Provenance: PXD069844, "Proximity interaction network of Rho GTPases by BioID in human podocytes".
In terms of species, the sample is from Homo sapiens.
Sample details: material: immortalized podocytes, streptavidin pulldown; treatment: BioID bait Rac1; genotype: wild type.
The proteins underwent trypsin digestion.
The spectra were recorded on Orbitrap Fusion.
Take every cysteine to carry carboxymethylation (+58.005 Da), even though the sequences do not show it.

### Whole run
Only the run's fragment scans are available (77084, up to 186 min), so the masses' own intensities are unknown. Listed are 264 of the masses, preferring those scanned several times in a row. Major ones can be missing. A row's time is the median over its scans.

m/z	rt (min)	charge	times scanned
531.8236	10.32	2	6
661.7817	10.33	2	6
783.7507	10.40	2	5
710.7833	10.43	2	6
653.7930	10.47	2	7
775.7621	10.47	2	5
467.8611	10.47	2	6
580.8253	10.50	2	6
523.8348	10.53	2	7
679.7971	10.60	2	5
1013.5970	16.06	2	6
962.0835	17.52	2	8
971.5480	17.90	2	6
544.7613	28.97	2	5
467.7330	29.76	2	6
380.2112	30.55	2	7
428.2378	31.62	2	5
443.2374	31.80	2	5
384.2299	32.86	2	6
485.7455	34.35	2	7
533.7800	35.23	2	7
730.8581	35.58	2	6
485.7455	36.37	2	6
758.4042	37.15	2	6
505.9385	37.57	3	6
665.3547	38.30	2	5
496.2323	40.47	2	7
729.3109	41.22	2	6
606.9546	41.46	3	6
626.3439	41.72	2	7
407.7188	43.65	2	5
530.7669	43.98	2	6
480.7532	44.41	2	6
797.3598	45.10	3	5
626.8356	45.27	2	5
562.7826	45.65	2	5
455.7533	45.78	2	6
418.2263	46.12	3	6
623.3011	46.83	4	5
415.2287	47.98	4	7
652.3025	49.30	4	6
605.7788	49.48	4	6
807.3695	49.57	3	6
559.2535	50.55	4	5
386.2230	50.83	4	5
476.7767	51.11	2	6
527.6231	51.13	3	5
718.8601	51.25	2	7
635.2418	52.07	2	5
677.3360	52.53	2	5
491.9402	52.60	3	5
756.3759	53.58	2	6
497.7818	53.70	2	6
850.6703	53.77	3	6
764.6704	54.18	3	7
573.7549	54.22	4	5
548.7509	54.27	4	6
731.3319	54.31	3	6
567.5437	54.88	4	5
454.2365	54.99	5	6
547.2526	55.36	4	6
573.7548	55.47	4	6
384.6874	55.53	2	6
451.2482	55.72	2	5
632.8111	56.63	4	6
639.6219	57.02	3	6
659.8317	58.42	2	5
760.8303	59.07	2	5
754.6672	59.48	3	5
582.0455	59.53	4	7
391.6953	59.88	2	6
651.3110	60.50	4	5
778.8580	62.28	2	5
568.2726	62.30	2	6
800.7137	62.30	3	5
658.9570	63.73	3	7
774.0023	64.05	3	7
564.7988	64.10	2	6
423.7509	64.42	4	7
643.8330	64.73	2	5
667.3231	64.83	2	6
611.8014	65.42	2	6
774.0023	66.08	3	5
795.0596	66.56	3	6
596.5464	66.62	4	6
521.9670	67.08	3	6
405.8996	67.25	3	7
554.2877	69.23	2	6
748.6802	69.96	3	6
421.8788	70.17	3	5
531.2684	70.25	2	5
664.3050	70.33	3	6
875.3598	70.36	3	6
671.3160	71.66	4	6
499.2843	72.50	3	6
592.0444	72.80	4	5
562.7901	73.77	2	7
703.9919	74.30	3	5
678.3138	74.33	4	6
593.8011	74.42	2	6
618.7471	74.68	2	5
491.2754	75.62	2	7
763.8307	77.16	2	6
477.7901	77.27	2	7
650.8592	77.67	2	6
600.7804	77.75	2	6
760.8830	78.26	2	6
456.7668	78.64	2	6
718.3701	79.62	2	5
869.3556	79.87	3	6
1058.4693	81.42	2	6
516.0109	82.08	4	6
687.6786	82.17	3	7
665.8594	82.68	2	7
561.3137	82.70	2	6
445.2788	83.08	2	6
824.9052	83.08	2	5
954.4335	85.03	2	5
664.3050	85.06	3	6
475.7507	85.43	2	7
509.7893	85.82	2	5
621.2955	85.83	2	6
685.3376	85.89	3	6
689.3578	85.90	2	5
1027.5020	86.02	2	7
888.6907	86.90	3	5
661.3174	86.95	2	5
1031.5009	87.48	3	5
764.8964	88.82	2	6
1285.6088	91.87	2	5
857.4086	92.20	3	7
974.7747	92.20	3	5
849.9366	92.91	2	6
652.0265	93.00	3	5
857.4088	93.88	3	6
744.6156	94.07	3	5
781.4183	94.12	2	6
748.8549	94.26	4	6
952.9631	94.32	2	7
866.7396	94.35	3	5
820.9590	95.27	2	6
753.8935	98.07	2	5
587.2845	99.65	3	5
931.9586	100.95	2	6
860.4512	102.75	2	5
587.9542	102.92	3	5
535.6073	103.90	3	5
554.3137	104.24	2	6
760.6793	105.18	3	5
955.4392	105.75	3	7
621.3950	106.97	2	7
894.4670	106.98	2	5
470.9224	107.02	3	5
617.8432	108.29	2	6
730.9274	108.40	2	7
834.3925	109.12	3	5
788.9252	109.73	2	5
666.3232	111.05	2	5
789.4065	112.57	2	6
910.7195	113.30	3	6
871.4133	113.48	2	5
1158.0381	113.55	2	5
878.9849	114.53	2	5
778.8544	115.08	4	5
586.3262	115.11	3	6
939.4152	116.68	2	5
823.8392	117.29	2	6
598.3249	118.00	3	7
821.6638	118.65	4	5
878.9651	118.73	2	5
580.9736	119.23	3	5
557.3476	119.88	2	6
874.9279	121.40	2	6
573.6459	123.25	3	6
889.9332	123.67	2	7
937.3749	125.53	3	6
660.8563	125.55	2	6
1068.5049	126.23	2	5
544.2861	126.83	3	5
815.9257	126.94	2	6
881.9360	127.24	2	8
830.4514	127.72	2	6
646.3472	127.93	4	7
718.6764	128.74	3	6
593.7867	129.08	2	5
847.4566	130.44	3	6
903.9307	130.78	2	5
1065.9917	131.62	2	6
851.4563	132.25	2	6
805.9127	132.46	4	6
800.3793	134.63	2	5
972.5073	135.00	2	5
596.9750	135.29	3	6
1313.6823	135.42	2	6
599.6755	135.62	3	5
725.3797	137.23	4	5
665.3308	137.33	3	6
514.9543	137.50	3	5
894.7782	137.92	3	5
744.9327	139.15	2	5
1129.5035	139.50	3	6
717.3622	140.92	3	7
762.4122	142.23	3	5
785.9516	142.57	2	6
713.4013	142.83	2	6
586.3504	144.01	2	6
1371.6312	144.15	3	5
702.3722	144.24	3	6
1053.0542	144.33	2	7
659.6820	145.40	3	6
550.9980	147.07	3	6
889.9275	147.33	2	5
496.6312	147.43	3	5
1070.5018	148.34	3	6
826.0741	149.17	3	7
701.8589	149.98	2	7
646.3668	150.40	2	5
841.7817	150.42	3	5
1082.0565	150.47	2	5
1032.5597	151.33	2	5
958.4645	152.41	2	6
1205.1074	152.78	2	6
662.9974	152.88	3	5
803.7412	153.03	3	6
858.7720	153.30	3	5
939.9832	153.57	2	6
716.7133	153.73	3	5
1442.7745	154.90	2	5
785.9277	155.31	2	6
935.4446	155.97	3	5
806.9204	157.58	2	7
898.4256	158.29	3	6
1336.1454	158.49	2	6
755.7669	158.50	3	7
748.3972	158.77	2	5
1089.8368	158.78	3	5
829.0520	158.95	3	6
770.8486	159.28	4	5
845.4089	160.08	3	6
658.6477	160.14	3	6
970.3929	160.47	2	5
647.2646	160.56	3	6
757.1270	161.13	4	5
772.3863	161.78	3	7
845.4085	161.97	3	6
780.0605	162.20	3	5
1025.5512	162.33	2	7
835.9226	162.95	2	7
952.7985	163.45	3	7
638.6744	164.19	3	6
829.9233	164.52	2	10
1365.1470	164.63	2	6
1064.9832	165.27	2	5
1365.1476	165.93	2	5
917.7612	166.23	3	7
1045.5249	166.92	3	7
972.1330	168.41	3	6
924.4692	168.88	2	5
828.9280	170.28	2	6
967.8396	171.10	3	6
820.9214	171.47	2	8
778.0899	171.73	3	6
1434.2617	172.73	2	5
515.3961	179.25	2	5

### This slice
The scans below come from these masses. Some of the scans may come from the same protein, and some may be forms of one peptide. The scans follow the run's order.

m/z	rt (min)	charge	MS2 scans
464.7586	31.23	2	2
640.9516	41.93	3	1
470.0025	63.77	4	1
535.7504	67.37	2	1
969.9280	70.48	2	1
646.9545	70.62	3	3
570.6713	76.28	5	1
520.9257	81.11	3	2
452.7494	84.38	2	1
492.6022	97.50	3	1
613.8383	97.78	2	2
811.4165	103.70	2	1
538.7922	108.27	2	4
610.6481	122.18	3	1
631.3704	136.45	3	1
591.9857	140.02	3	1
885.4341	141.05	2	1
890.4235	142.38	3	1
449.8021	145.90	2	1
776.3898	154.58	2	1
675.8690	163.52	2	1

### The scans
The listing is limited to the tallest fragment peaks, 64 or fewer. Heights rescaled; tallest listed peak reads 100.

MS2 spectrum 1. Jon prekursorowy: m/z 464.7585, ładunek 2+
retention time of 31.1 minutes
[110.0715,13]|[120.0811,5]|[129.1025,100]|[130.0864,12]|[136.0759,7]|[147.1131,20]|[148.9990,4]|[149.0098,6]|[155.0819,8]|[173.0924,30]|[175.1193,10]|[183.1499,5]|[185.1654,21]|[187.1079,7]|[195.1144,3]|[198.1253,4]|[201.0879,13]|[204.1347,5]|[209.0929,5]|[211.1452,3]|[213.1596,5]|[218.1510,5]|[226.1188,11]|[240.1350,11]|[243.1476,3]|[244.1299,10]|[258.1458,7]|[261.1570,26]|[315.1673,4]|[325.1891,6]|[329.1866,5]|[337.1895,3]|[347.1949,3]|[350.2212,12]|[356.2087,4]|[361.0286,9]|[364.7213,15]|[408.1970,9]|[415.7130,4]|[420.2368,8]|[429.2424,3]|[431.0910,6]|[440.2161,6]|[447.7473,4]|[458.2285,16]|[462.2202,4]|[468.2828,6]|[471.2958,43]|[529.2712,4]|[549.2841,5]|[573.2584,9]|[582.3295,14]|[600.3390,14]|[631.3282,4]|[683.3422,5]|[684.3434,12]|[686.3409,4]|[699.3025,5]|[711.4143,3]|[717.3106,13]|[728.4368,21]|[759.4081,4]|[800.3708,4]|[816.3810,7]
Peptide: AEKEPINK
Confidence in the match: 99%
Other candidates: none
Protein: Active breakpoint cluster region-related protein (ABR, Q12979)
Labelled peaks: [(147.11, "y1"), (261.16, "y2"), (471.30, "y4"), (600.34, "y5"), (728.44, "y6"), (364.72, "y6^2"), (429.24, "y7^2"), (201.09, "b2"), (329.19, "b3"), (458.23, "b4"), (129.10, "y1-H2O"), (130.09, "y1-NH3"), (243.15, "y2-H2O"), (244.13, "y2-NH3"), (582.33, "y5-H2O"), (711.41, "y6-NH3"), (356.21, "y6-NH3^2"), (420.24, "y7-H2O^2"), (440.22, "b4-H2O"), (173.09, "a2"), (183.15, "internal-PI-CO"), (211.15, "internal-PI"), (240.14, "internal-EK-H2O"), (258.15, "internal-EK"), (325.19, "internal-PIN"), (468.28, "internal-KEPI")]

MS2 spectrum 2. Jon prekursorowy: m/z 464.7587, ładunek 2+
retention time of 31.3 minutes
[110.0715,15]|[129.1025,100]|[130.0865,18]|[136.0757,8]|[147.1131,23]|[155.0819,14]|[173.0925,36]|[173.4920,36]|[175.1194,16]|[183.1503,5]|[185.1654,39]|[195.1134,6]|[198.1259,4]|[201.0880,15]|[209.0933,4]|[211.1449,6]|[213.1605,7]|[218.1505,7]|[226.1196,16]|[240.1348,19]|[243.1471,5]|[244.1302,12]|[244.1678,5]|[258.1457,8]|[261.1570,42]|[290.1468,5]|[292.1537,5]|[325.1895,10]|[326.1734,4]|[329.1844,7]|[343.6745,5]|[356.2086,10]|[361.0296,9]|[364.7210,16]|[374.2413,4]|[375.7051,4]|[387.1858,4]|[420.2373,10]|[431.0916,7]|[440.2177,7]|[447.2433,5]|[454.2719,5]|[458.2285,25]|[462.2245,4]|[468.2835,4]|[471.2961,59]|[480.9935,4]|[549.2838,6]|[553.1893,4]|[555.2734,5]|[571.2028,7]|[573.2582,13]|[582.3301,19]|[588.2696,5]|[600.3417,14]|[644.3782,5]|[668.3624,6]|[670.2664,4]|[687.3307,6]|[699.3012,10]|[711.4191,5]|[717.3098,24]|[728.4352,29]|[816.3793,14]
The same precursor as scan 1 and at about the same time. Shared peaks include scan 1's b3, b4, y1, y2, y4, y5, y6 and y6^2.
Peptide: AEKEPINK
Confidence in the match: 99%
Other candidates: none
Protein: Active breakpoint cluster region-related protein (ABR, Q12979)
Labelled peaks: [(147.11, "y1"), (261.16, "y2"), (374.24, "y3"), (471.30, "y4"), (600.34, "y5"), (728.44, "y6"), (364.72, "y6^2"), (201.09, "b2"), (329.18, "b3"), (458.23, "b4"), (555.27, "b5"), (668.36, "b6"), (129.10, "y1-H2O"), (130.09, "y1-NH3"), (243.15, "y2-H2O"), (244.13, "y2-NH3"), (454.27, "y4-NH3"), (582.33, "y5-H2O"), (356.21, "y6-NH3^2"), (420.24, "y7-H2O^2"), (440.22, "b4-H2O"), (326.17, "b6-NH3^2"), (173.09, "a2"), (183.15, "internal-PI-CO"), (211.14, "internal-PI"), (240.13, "internal-EK-H2O"), (258.15, "internal-EK"), (325.19, "internal-PIN"), (468.28, "internal-KEPI")]

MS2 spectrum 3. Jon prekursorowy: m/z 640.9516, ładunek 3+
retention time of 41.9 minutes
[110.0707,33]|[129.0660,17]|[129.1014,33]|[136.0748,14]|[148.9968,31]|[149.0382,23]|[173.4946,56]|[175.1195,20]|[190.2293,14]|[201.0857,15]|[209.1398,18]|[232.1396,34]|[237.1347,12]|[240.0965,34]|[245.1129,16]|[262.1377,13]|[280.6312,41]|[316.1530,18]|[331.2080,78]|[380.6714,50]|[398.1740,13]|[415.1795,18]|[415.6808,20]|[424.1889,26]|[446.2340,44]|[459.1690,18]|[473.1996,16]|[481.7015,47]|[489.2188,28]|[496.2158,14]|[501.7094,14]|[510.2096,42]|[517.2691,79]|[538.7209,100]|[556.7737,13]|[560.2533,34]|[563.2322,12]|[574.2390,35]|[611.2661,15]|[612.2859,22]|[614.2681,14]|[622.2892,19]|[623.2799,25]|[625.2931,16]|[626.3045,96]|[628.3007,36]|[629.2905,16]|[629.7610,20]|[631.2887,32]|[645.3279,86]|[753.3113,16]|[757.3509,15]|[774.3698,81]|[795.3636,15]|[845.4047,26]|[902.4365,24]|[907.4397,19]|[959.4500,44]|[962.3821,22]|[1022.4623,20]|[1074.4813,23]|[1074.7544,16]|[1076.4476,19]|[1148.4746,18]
Peptide: HVDHAAESDGGAEQADVGR
Confidence in the match: 99%
Other candidates: none
Protein: Limbin (EVC2, Q86UK5)
Labelled peaks: [(175.12, "y1"), (232.14, "y2"), (331.21, "y3"), (446.23, "y4"), (517.27, "y5"), (645.33, "y6"), (774.37, "y7"), (845.40, "y8"), (902.44, "y9"), (959.45, "y10"), (1074.48, "y11"), (237.13, "b2"), (489.22, "b4"), (245.11, "b4^2"), (560.25, "b5"), (280.63, "b5^2"), (631.29, "b6"), (316.15, "b6^2"), (380.67, "b7^2"), (424.19, "b8^2"), (962.38, "b9"), (481.70, "b9^2"), (510.21, "b10^2"), (1076.45, "b11"), (538.72, "b11^2"), (574.24, "b12^2"), (628.30, "y6-NH3"), (757.35, "y7-NH3"), (415.18, "b8-H2O^2"), (629.76, "b13-H2O^2"), (209.14, "a2"), (129.07, "internal-GA"), (201.09, "internal-AE"), (110.07, "immonium H")]

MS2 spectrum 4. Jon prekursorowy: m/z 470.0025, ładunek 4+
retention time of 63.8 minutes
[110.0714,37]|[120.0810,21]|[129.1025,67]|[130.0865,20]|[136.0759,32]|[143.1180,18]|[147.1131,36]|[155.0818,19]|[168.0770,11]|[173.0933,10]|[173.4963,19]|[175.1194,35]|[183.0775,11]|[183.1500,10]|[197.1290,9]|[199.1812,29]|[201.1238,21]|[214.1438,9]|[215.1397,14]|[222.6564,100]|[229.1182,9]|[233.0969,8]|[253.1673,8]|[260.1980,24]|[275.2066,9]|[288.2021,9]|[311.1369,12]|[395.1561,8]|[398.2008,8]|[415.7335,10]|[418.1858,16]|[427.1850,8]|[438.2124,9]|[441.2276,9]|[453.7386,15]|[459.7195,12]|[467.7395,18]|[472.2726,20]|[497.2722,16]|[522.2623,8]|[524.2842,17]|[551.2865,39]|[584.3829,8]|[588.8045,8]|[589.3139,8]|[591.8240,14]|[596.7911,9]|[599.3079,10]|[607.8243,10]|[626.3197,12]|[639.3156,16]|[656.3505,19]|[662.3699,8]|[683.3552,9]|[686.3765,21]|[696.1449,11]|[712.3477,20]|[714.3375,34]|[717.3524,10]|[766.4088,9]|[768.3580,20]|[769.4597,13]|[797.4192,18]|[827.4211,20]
Peptide: RPWTQQHLEAADIRR
Confidence in the match: 90%
Other candidates: none
Protein: Neurogenic locus notch homolog protein 2 (NOTCH2, Q04721)
Labelled peaks: [(175.12, "y1"), (222.66, "y3^2"), (415.73, "y7^2"), (472.27, "y8^2"), (797.42, "b6"), (467.74, "b7^2"), (524.28, "b8^2"), (588.80, "b9^2"), (717.35, "b12^2"), (214.14, "y3-NH3^2"), (110.07, "immonium H")]

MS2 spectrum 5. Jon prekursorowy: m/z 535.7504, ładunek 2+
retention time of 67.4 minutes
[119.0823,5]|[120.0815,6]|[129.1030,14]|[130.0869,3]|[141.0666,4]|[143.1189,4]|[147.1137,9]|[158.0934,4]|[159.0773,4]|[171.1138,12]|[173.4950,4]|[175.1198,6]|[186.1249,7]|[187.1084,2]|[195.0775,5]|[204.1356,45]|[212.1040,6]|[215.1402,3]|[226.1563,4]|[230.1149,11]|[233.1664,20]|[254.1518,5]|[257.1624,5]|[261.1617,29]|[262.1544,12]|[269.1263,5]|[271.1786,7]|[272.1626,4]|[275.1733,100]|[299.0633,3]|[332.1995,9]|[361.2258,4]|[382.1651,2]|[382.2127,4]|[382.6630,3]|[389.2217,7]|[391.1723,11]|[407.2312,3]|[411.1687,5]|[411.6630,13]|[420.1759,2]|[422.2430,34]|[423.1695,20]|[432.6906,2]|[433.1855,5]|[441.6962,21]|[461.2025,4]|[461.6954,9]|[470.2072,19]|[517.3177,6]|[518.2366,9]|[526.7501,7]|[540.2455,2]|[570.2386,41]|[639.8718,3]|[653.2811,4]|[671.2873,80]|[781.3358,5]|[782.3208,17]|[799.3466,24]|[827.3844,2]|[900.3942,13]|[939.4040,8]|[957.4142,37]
Peptide: LGTQTFCSR
Confidence in the match: 99%
Other candidates: none
Protein: Extended synaptotagmin-1 (ESYT1, Q9BSJ8)
Labelled peaks: [(175.12, "y1"), (262.15, "y2"), (423.17, "y3"), (570.24, "y4"), (671.29, "y5"), (799.35, "y6"), (900.39, "y7"), (957.41, "y8"), (171.11, "b2"), (272.16, "b3"), (158.09, "y1-NH3"), (653.28, "y5-H2O"), (781.34, "y6-H2O"), (782.32, "y6-NH3"), (391.17, "y6-H2O^2"), (441.70, "y7-H2O^2"), (939.40, "y8-H2O"), (470.21, "y8-H2O^2"), (254.15, "b3-H2O"), (382.21, "b4-H2O"), (143.12, "a2"), (526.75, "p-H2O^2"), (141.07, "internal-GT-H2O"), (159.08, "internal-GT"), (212.10, "internal-TQ-H2O"), (230.11, "internal-TQ"), (120.08, "immonium F")]

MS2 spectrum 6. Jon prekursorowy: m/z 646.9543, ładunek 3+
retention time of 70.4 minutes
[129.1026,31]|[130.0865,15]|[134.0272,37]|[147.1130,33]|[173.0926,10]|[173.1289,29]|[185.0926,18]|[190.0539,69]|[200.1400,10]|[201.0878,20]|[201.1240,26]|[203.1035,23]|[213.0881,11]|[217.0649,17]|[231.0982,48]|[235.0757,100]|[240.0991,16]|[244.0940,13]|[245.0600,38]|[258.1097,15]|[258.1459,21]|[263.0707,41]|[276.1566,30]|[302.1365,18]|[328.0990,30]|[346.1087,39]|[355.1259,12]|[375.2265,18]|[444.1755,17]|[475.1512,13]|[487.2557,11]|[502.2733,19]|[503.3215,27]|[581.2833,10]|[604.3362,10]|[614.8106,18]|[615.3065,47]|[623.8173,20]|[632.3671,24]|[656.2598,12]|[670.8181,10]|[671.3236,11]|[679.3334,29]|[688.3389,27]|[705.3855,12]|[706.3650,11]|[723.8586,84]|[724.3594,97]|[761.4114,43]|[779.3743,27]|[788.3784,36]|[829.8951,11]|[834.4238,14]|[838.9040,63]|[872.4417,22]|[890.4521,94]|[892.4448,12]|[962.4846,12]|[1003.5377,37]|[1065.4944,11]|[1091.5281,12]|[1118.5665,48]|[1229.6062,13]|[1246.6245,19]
Peptide: CTTEAEQDIEEEKVEK
Confidence in the match: 99%
Other candidates: none
Protein: RELT-like protein 1 (RELL1, Q8IUW5)
Labelled peaks: [(147.11, "y1"), (276.16, "y2"), (375.23, "y3"), (503.32, "y4"), (632.37, "y5"), (761.41, "y6"), (890.45, "y7"), (1003.54, "y8"), (502.27, "y8^2"), (1118.57, "y9"), (1246.62, "y10"), (623.82, "y10^2"), (688.34, "y11^2"), (723.86, "y12^2"), (788.38, "y13^2"), (838.90, "y14^2"), (263.07, "b2"), (129.10, "y1-H2O"), (130.09, "y1-NH3"), (258.15, "y2-H2O"), (872.44, "y7-H2O"), (1229.61, "y10-NH3"), (614.81, "y10-H2O^2"), (615.31, "y10-NH3^2"), (679.33, "y11-H2O^2"), (779.37, "y13-H2O^2"), (829.90, "y14-H2O^2"), (245.06, "b2-H2O"), (346.11, "b3-H2O"), (475.15, "b4-H2O"), (134.03, "a1"), (235.08, "a2"), (173.09, "internal-EA-CO"), (185.09, "internal-TT-H2O"), (201.09, "internal-EA"), (203.10, "internal-TT"), (213.09, "internal-TE-H2O"), (231.10, "internal-TE"), (240.10, "internal-EQ-H2O"), (244.09, "internal-QD"), (258.11, "internal-EQ"), (302.14, "internal-TEA"), (444.18, "internal-AEQD"), (724.36, "y12^2+i")]

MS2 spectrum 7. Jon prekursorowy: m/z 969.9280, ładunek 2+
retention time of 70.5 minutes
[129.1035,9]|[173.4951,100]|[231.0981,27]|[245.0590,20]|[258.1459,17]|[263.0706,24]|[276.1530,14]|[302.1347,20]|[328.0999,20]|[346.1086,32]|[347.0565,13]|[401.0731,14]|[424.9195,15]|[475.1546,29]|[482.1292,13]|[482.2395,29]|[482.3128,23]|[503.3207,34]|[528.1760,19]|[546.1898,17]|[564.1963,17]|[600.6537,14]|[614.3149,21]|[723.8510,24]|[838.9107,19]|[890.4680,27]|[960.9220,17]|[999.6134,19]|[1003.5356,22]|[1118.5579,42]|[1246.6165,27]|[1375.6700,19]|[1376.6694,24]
The same neutral mass as scan 6, in a different charge state and at about the same time. Shared peaks include that scan's b2, y2, y4, y8, y9, y10, y12^2 and y14^2.
Peptide: CTTEAEQDIEEEKVEK
Confidence in the match: 99%
Other candidates: none
Protein: RELT-like protein 1 (RELL1, Q8IUW5)
Labelled peaks: [(276.15, "y2"), (503.32, "y4"), (1003.54, "y8"), (1118.56, "y9"), (1246.62, "y10"), (1375.67, "y11"), (723.85, "y12^2"), (838.91, "y14^2"), (263.07, "b2"), (564.20, "b5"), (129.10, "y1-H2O"), (258.15, "y2-H2O"), (245.06, "b2-H2O"), (346.11, "b3-H2O"), (475.15, "b4-H2O"), (546.19, "b5-H2O"), (960.92, "p-H2O^2"), (231.10, "internal-TE"), (302.13, "internal-TEA"), (1376.67, "y11+i")]

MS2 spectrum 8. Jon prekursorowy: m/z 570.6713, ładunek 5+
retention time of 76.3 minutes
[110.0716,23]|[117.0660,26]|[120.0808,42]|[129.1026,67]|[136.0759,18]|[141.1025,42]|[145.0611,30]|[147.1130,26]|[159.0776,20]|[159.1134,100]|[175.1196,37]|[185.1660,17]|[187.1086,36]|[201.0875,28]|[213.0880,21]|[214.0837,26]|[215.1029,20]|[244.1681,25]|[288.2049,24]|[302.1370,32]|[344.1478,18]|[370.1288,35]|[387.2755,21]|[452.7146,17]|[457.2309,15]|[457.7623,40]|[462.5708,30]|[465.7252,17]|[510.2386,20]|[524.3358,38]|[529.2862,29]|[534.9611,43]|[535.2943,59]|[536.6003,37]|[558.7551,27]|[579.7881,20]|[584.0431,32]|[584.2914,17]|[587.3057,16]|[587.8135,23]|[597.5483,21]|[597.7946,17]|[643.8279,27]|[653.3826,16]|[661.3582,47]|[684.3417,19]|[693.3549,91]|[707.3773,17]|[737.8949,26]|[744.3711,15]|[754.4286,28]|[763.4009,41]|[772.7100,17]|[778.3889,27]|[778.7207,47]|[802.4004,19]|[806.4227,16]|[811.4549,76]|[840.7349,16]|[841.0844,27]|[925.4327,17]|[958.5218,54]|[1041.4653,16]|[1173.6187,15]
Peptide: GSSVDAPPRPCHTTPDSQFGTEHVLR
Confidence in the match: 90%
Other candidates: none
Protein: Extended synaptotagmin-1 (ESYT1, Q9BSJ8)
Labelled peaks: [(175.12, "y1"), (288.20, "y2"), (387.28, "y3"), (524.34, "y4"), (653.38, "y5"), (754.43, "y6"), (811.45, "y7"), (958.52, "y8"), (1173.62, "y10"), (587.31, "y10^2"), (693.35, "y12^2"), (462.57, "y12^3"), (778.39, "y20^3"), (145.06, "b2"), (684.34, "y12-H2O^2"), (214.08, "b3-H2O"), (117.07, "a2"), (302.14, "internal-SVD"), (110.07, "immonium H"), (120.08, "immonium F"), (778.72, "y20^3+i")]

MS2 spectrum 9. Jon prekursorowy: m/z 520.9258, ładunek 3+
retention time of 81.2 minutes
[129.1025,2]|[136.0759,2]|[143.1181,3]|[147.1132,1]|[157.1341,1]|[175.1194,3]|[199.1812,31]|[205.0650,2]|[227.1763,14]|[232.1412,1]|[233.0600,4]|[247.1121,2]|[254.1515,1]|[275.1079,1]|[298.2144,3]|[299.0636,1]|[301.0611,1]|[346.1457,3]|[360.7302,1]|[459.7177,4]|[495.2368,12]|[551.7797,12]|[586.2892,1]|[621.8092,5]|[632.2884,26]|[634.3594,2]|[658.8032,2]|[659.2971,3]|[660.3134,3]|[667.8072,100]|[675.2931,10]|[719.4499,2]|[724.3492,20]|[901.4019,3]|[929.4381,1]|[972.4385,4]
Peptide: LLACIASRPGQCGR
Confidence in the match: 99%
Other candidates: none
Protein: Small ribosomal subunit protein eS8 (RPS8, P62241)
Labelled peaks: [(175.12, "y1"), (232.14, "y2"), (675.29, "y6"), (459.72, "y8^2"), (495.24, "y9^2"), (551.78, "y10^2"), (632.29, "y11^2"), (667.81, "y12^2"), (724.35, "y13^2"), (227.18, "b2"), (298.21, "b3"), (901.40, "y8-NH3"), (972.44, "y9-NH3"), (658.80, "y12-H2O^2"), (659.30, "y12-NH3^2"), (199.18, "a2"), (205.07, "internal-AC-CO"), (233.06, "internal-AC"), (247.11, "internal-CI-CO"), (275.11, "internal-CI"), (346.15, "internal-LAC")]

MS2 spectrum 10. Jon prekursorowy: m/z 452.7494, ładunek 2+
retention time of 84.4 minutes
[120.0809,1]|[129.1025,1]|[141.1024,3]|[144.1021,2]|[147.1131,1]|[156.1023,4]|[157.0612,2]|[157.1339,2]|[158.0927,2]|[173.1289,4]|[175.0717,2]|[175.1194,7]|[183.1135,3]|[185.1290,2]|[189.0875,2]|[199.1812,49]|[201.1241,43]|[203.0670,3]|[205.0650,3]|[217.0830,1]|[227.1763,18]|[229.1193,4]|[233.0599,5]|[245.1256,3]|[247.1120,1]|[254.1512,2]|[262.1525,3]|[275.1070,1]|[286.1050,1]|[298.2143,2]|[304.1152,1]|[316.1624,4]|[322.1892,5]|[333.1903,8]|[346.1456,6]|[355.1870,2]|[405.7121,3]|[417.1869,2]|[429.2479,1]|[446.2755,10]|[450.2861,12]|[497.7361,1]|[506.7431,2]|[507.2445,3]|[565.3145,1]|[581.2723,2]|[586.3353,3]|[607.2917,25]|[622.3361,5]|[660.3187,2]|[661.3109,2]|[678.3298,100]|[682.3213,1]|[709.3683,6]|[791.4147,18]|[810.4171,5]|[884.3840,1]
Compared with scan 9, the neutral mass is about 656.27 Da lighter. Recurring here: that scan's b2, b3 and y1.
Peptide: LLACIASR
Confidence in the match: 99%
Other candidates: none
Protein: Small ribosomal subunit protein eS8 (RPS8, P62241)
Labelled peaks: [(175.12, "y1"), (262.15, "y2"), (333.19, "y3"), (446.28, "y4"), (607.29, "y5"), (678.33, "y6"), (791.41, "y7"), (227.18, "b2"), (298.21, "b3"), (158.09, "y1-NH3"), (245.13, "y2-NH3"), (316.16, "y3-NH3"), (429.25, "y4-NH3"), (660.32, "y6-H2O"), (199.18, "a2"), (157.13, "internal-LA-CO"), (185.13, "internal-LA"), (205.07, "internal-AC-CO"), (233.06, "internal-AC"), (247.11, "internal-CI-CO"), (275.11, "internal-CI"), (346.15, "internal-LAC")]

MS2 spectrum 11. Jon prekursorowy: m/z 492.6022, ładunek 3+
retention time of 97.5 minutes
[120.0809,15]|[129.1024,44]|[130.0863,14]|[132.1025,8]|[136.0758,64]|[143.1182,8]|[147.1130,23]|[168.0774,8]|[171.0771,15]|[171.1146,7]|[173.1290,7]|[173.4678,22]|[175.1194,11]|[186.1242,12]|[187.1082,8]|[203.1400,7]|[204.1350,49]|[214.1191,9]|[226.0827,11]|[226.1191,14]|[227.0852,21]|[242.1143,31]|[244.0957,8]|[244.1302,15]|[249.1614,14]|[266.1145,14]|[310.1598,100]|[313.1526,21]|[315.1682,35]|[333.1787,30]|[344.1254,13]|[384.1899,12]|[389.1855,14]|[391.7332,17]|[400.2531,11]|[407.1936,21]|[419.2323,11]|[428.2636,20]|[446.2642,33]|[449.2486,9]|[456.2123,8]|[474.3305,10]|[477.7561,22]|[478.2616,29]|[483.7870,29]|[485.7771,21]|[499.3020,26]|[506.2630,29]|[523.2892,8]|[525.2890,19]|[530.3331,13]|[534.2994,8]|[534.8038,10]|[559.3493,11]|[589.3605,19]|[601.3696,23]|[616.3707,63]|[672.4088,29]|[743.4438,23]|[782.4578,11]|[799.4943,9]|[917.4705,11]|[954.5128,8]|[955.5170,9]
Peptide: DKYVK(bio)GLIEGK
Confidence in the match: 90%
Other candidates: none
Protein: Extended synaptotagmin-1 (ESYT1, Q9BSJ8)
Labelled peaks: [(147.11, "y1"), (204.14, "y2"), (333.18, "y3"), (446.26, "y4"), (559.35, "y5"), (616.37, "y6"), (485.78, "y7^2"), (244.13, "b2"), (407.19, "b3"), (506.26, "b4"), (917.47, "b6"), (129.10, "y1-H2O"), (130.09, "y1-NH3"), (186.12, "y2-H2O"), (187.11, "y2-NH3"), (315.17, "y3-H2O"), (226.12, "b2-H2O"), (389.19, "b3-H2O"), (525.29, "internal-K(bio)GL"), (136.08, "immonium Y")]

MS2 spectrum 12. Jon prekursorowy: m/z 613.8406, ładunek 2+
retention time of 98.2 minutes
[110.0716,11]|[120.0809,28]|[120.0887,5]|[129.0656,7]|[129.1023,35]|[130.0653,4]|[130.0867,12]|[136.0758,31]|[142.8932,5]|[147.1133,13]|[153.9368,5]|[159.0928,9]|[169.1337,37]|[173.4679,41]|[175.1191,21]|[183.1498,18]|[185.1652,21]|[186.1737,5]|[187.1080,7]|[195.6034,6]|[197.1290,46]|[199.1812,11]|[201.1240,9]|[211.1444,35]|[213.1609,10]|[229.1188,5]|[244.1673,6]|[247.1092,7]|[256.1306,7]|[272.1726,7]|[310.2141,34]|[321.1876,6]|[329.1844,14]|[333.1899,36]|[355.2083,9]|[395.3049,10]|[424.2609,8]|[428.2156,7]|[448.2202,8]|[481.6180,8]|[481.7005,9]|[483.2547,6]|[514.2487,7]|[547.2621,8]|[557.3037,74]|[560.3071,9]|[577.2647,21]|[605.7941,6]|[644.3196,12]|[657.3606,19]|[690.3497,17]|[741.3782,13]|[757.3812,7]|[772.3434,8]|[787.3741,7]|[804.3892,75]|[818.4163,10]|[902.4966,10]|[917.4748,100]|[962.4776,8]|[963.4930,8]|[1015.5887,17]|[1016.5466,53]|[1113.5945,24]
Peptide: IPVINLEDGTR
Confidence in the match: 99%
Other candidates: none
Protein: Chromodomain-helicase-DNA-binding protein 7 (CHD7, Q9P2D1)
Labelled peaks: [(175.12, "y1"), (333.19, "y3"), (448.22, "y4"), (577.26, "y5"), (690.35, "y6"), (804.39, "y7"), (917.47, "y8"), (1016.55, "y9"), (1113.59, "y10"), (557.30, "y10^2"), (211.14, "b2"), (310.21, "b3"), (787.37, "y7-NH3"), (183.15, "a2"), (169.13, "internal-PV-CO"), (185.17, "internal-VI-CO"), (197.13, "internal-PV"), (213.16, "internal-VI"), (424.26, "internal-PVIN")]

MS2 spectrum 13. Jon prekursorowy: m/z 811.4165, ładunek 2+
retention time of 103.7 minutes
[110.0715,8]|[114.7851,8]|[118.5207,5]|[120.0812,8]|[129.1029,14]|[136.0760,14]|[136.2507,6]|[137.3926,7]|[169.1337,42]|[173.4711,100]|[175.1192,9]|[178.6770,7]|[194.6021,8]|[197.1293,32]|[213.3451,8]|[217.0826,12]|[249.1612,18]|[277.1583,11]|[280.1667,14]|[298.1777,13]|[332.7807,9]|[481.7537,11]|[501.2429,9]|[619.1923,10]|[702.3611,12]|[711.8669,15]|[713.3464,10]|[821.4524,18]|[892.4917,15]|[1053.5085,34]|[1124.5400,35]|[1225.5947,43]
Peptide: LSPVTACAGQTLQFK
Confidence in the match: 90%
Other candidates: none
Protein: NHL repeat-containing protein 2 (NHLRC2, Q8NBF2)
Labelled peaks: [(821.45, "y7"), (892.49, "y8"), (1053.51, "y9"), (1124.54, "y10"), (1225.59, "y11"), (298.18, "b3"), (129.10, "y1-H2O"), (277.16, "y2-NH3"), (702.36, "y13-H2O^2"), (280.17, "b3-H2O"), (120.08, "immonium F")]

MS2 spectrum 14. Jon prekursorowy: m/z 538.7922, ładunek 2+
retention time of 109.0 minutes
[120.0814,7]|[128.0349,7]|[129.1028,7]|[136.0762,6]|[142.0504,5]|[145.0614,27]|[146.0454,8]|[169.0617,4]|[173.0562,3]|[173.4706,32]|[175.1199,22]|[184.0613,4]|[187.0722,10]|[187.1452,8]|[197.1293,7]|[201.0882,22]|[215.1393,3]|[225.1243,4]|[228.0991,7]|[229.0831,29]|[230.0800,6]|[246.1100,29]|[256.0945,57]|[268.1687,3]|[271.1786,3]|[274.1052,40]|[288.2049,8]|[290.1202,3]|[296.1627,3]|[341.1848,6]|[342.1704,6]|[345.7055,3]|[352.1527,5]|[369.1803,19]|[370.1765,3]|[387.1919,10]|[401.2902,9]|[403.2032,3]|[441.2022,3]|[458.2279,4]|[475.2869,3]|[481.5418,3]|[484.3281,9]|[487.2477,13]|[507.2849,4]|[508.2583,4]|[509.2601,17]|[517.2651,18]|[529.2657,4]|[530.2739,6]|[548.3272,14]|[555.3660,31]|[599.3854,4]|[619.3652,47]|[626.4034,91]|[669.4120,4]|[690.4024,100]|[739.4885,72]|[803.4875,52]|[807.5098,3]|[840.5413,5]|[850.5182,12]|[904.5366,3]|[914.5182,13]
Peptide: no peptide assigned

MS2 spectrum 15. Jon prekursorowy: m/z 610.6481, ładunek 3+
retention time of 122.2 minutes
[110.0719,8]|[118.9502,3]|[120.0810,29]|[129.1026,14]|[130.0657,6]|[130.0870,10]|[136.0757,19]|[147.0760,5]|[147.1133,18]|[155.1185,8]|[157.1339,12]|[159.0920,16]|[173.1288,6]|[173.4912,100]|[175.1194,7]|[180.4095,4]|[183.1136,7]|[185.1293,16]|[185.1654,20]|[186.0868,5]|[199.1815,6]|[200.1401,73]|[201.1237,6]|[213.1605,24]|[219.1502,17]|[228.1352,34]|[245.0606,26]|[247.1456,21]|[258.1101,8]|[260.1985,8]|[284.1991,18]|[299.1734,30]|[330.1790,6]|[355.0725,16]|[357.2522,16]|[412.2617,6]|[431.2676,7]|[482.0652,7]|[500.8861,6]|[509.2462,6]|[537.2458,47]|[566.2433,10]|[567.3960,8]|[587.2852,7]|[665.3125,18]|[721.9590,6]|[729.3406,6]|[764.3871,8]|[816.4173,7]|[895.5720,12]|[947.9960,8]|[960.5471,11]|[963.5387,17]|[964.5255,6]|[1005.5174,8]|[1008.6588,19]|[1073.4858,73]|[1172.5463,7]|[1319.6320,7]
Peptide: NIAIVFVPCGHLVTCK
Confidence in the match: 90%
Other candidates: none
Protein: E3 ubiquitin-protein ligase XIAP (XIAP, P98170)
Labelled peaks: [(147.11, "y1"), (1073.49, "y9"), (537.25, "y9^2"), (1172.55, "y10"), (1319.63, "y11"), (228.14, "b2"), (299.17, "b3"), (412.26, "b4"), (129.10, "y1-H2O"), (130.09, "y1-NH3"), (200.14, "a2"), (284.20, "internal-AIV"), (431.27, "internal-AIVF"), (566.24, "internal-PCGHL"), (665.31, "internal-PCGHLV"), (110.07, "immonium H"), (120.08, "immonium F")]

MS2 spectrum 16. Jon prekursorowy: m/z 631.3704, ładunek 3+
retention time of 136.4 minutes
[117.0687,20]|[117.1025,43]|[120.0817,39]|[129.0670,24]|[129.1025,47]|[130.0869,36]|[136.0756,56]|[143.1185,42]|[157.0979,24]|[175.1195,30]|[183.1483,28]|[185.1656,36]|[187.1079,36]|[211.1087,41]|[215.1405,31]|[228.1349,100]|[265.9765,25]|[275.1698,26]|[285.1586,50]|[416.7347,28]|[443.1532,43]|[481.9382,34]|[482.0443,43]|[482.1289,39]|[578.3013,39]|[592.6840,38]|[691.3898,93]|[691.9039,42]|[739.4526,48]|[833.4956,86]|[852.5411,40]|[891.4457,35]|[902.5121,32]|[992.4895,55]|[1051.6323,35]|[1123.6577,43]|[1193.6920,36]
Peptide: VQGLLSTAAAQLTHLIQK
Confidence in the match: 90%
Other candidates: none
Protein: Limbin (EVC2, Q86UK5)
Labelled peaks: [(275.17, "y2"), (739.45, "y6"), (852.54, "y7"), (1051.63, "y9"), (1193.69, "y11"), (691.39, "y13^2"), (228.13, "b2"), (285.16, "b3"), (129.10, "y1-H2O"), (130.09, "y1-NH3"), (211.11, "b2-NH3")]

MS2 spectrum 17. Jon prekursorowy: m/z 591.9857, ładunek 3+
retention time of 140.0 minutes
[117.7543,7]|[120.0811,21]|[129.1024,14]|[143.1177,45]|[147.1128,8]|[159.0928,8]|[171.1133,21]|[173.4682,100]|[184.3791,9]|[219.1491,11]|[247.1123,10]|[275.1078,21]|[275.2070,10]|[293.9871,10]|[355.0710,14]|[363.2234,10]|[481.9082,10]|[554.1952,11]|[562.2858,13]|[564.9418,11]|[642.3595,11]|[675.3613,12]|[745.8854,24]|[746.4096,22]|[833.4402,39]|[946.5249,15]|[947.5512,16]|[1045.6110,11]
Peptide: GLLCLGNVISALGDDKK
Confidence in the match: 99%
Other candidates: none
Protein: Chromosome-associated kinesin KIF4A (KIF4A, O95239) (or a close relative)
Labelled peaks: [(147.11, "y1"), (275.21, "y2"), (562.29, "y5"), (675.36, "y6"), (746.41, "y7"), (833.44, "y8"), (946.52, "y9"), (745.89, "y14^2"), (171.11, "b2"), (129.10, "y1-H2O"), (143.12, "a2"), (247.11, "internal-LC-CO"), (275.11, "internal-LC")]

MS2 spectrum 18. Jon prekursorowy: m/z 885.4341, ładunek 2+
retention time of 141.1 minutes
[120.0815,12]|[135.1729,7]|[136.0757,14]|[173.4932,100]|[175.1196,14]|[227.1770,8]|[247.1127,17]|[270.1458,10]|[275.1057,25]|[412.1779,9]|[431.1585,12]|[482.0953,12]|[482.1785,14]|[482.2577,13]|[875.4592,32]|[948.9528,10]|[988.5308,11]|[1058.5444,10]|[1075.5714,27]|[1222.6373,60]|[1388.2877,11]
Peptide: LCSSVFSLSEEELLR
Confidence in the match: 90%
Other candidates: none
Protein: Limbin (EVC2, Q86UK5)
Labelled peaks: [(175.12, "y1"), (875.46, "y7"), (988.53, "y8"), (1075.57, "y9"), (1222.64, "y10"), (275.11, "b2"), (1058.54, "y9-NH3"), (431.16, "b4-H2O"), (247.11, "a2"), (227.18, "internal-LL"), (120.08, "immonium F")]

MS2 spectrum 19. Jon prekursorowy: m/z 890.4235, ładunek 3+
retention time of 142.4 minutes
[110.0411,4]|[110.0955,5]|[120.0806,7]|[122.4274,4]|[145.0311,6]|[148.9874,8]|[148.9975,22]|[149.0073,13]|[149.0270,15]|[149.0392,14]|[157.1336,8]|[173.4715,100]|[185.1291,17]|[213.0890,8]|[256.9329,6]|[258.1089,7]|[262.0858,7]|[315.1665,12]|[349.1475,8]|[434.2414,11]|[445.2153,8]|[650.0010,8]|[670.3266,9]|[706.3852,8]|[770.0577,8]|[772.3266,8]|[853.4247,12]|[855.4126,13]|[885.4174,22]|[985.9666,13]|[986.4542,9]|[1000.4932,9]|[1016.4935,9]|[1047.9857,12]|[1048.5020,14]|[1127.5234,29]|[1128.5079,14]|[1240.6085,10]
Peptide: LAVEGMVAELINCQADVNAVDDHGK
Confidence in the match: 60%
Other candidates: none
Protein: Neurogenic locus notch homolog protein 2 (NOTCH2, Q04721), if the peptide is right
Labelled peaks: [(670.33, "y6"), (855.41, "y8"), (772.33, "y14^2"), (885.42, "y16^2"), (185.13, "b2"), (157.13, "a2")]

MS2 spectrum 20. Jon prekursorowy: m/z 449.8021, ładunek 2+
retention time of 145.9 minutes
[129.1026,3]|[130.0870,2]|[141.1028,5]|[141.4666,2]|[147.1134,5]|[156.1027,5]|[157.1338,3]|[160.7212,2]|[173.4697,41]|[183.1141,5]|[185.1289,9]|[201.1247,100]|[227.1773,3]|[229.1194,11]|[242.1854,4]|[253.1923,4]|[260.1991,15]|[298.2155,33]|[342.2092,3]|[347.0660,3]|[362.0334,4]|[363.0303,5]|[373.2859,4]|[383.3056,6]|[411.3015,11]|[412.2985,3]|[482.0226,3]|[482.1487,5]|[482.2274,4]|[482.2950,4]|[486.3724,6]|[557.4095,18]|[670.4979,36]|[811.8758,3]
Peptide: DIIALLLK
Confidence in the match: 99%
Other candidates: none
Protein: Limbin (EVC2, Q86UK5)
Labelled peaks: [(147.11, "y1"), (260.20, "y2"), (373.29, "y3"), (486.37, "y4"), (557.41, "y5"), (670.50, "y6"), (229.12, "b2"), (342.21, "b3"), (129.10, "y1-H2O"), (130.09, "y1-NH3"), (201.12, "a2"), (157.13, "internal-IA-CO"), (185.13, "internal-IA"), (227.18, "internal-II"), (298.22, "internal-IIA"), (411.30, "internal-IIAL")]

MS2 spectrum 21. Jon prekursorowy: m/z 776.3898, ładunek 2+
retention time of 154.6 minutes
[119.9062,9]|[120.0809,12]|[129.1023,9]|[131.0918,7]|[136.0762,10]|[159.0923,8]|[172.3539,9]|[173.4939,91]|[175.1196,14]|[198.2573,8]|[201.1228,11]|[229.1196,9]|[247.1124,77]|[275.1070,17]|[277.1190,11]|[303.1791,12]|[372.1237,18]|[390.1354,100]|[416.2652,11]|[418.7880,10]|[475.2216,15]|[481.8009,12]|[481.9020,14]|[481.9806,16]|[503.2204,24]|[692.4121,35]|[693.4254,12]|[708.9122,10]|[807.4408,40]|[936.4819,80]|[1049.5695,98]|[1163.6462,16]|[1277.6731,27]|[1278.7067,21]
Peptide: CLDILEDYLIQR
Confidence in the match: 99%
Other candidates: none
Protein: Chromodomain-helicase-DNA-binding protein 7 (CHD7, Q9P2D1) (or a close relative)
Labelled peaks: [(175.12, "y1"), (303.18, "y2"), (416.27, "y3"), (692.41, "y5"), (807.44, "y6"), (936.48, "y7"), (1049.57, "y8"), (1277.67, "y10"), (275.11, "b2"), (390.14, "b3"), (503.22, "b4"), (372.12, "b3-H2O"), (247.11, "a2"), (475.22, "a4"), (201.12, "internal-LD-CO"), (229.12, "internal-LD"), (136.08, "immonium Y")]

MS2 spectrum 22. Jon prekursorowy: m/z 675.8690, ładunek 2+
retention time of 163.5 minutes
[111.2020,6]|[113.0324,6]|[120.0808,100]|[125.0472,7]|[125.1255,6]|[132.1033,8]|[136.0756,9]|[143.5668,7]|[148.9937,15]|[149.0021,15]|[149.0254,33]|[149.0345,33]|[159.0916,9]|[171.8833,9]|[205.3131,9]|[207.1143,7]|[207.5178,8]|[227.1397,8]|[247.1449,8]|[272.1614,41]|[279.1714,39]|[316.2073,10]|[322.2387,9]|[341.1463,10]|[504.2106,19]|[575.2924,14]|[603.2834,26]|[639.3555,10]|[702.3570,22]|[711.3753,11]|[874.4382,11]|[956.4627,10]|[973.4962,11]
Peptide: TGLVPENYVVFL
Confidence in the match: 99%
Other candidates: none
Protein: Rho GTPase-activating protein 42 (ARHGAP42, A6NI28)
Labelled peaks: [(132.10, "y1"), (279.17, "y2"), (272.16, "b3"), (711.38, "b7"), (874.44, "b8"), (973.50, "b9"), (956.46, "b9-NH3"), (247.14, "internal-VF"), (341.15, "internal-PEN"), (504.21, "internal-PENY"), (603.28, "internal-PENYV"), (120.08, "immonium F"), (136.08, "immonium Y")]

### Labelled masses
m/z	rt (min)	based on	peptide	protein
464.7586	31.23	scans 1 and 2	AEKEPINK	ABR
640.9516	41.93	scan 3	HVDHAAESDGGAEQADVGR	EVC2
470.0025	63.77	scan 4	RPWTQQHLEAADIRR	NOTCH2
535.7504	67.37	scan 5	LGTQTFCSR	ESYT1
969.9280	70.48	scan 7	CTTEAEQDIEEEKVEK	RELL1
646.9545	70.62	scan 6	CTTEAEQDIEEEKVEK	RELL1
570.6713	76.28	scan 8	GSSVDAPPRPCHTTPDSQFGTEHVLR	ESYT1
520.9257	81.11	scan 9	LLACIASRPGQCGR	RPS8
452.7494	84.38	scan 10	LLACIASR	RPS8
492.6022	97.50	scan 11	DKYVK(bio)GLIEGK	ESYT1
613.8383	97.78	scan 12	IPVINLEDGTR	CHD7
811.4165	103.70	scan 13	LSPVTACAGQTLQFK	NHLRC2
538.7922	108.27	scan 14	not assigned	-
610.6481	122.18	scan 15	NIAIVFVPCGHLVTCK	XIAP
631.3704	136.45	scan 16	VQGLLSTAAAQLTHLIQK	EVC2
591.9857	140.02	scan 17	GLLCLGNVISALGDDKK	KIF4A (or a close relative)
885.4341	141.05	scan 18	LCSSVFSLSEEELLR	EVC2
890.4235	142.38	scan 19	LAVEGMVAELINCQADVNAVDDHGK (uncertain)	NOTCH2, if the peptide is right
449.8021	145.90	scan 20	DIIALLLK	EVC2
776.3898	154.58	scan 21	CLDILEDYLIQR	CHD7 (or a close relative)
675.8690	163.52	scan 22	TGLVPENYVVFL	ARHGAP42

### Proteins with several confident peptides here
- Scans 3, 16, 18 and 20: 4 peptides of Limbin (EVC2, Q86UK5). These scans cover residues 405-412, 609-626, 836-850 and 1166-1184 of its 1308 residues.
- Scans 5, 8 and 11: 3 peptides of Extended synaptotagmin-1 (ESYT1, Q9BSJ8). These scans cover residues 345-355, 364-372 and 625-650 of its 1104 residues.
- Scans 9 and 10: 2 peptides of Small ribosomal subunit protein eS8 (RPS8, P62241). These scans cover residues 171-184 of its 208 residues.
- Scans 12 and 21: 2 peptides of Chromodomain-helicase-DNA-binding protein 7 (CHD7, Q9P2D1). These scans cover residues 1318-1329 and 2569-2579 of its 2997 residues. 1 of the peptides could also come from a close relative.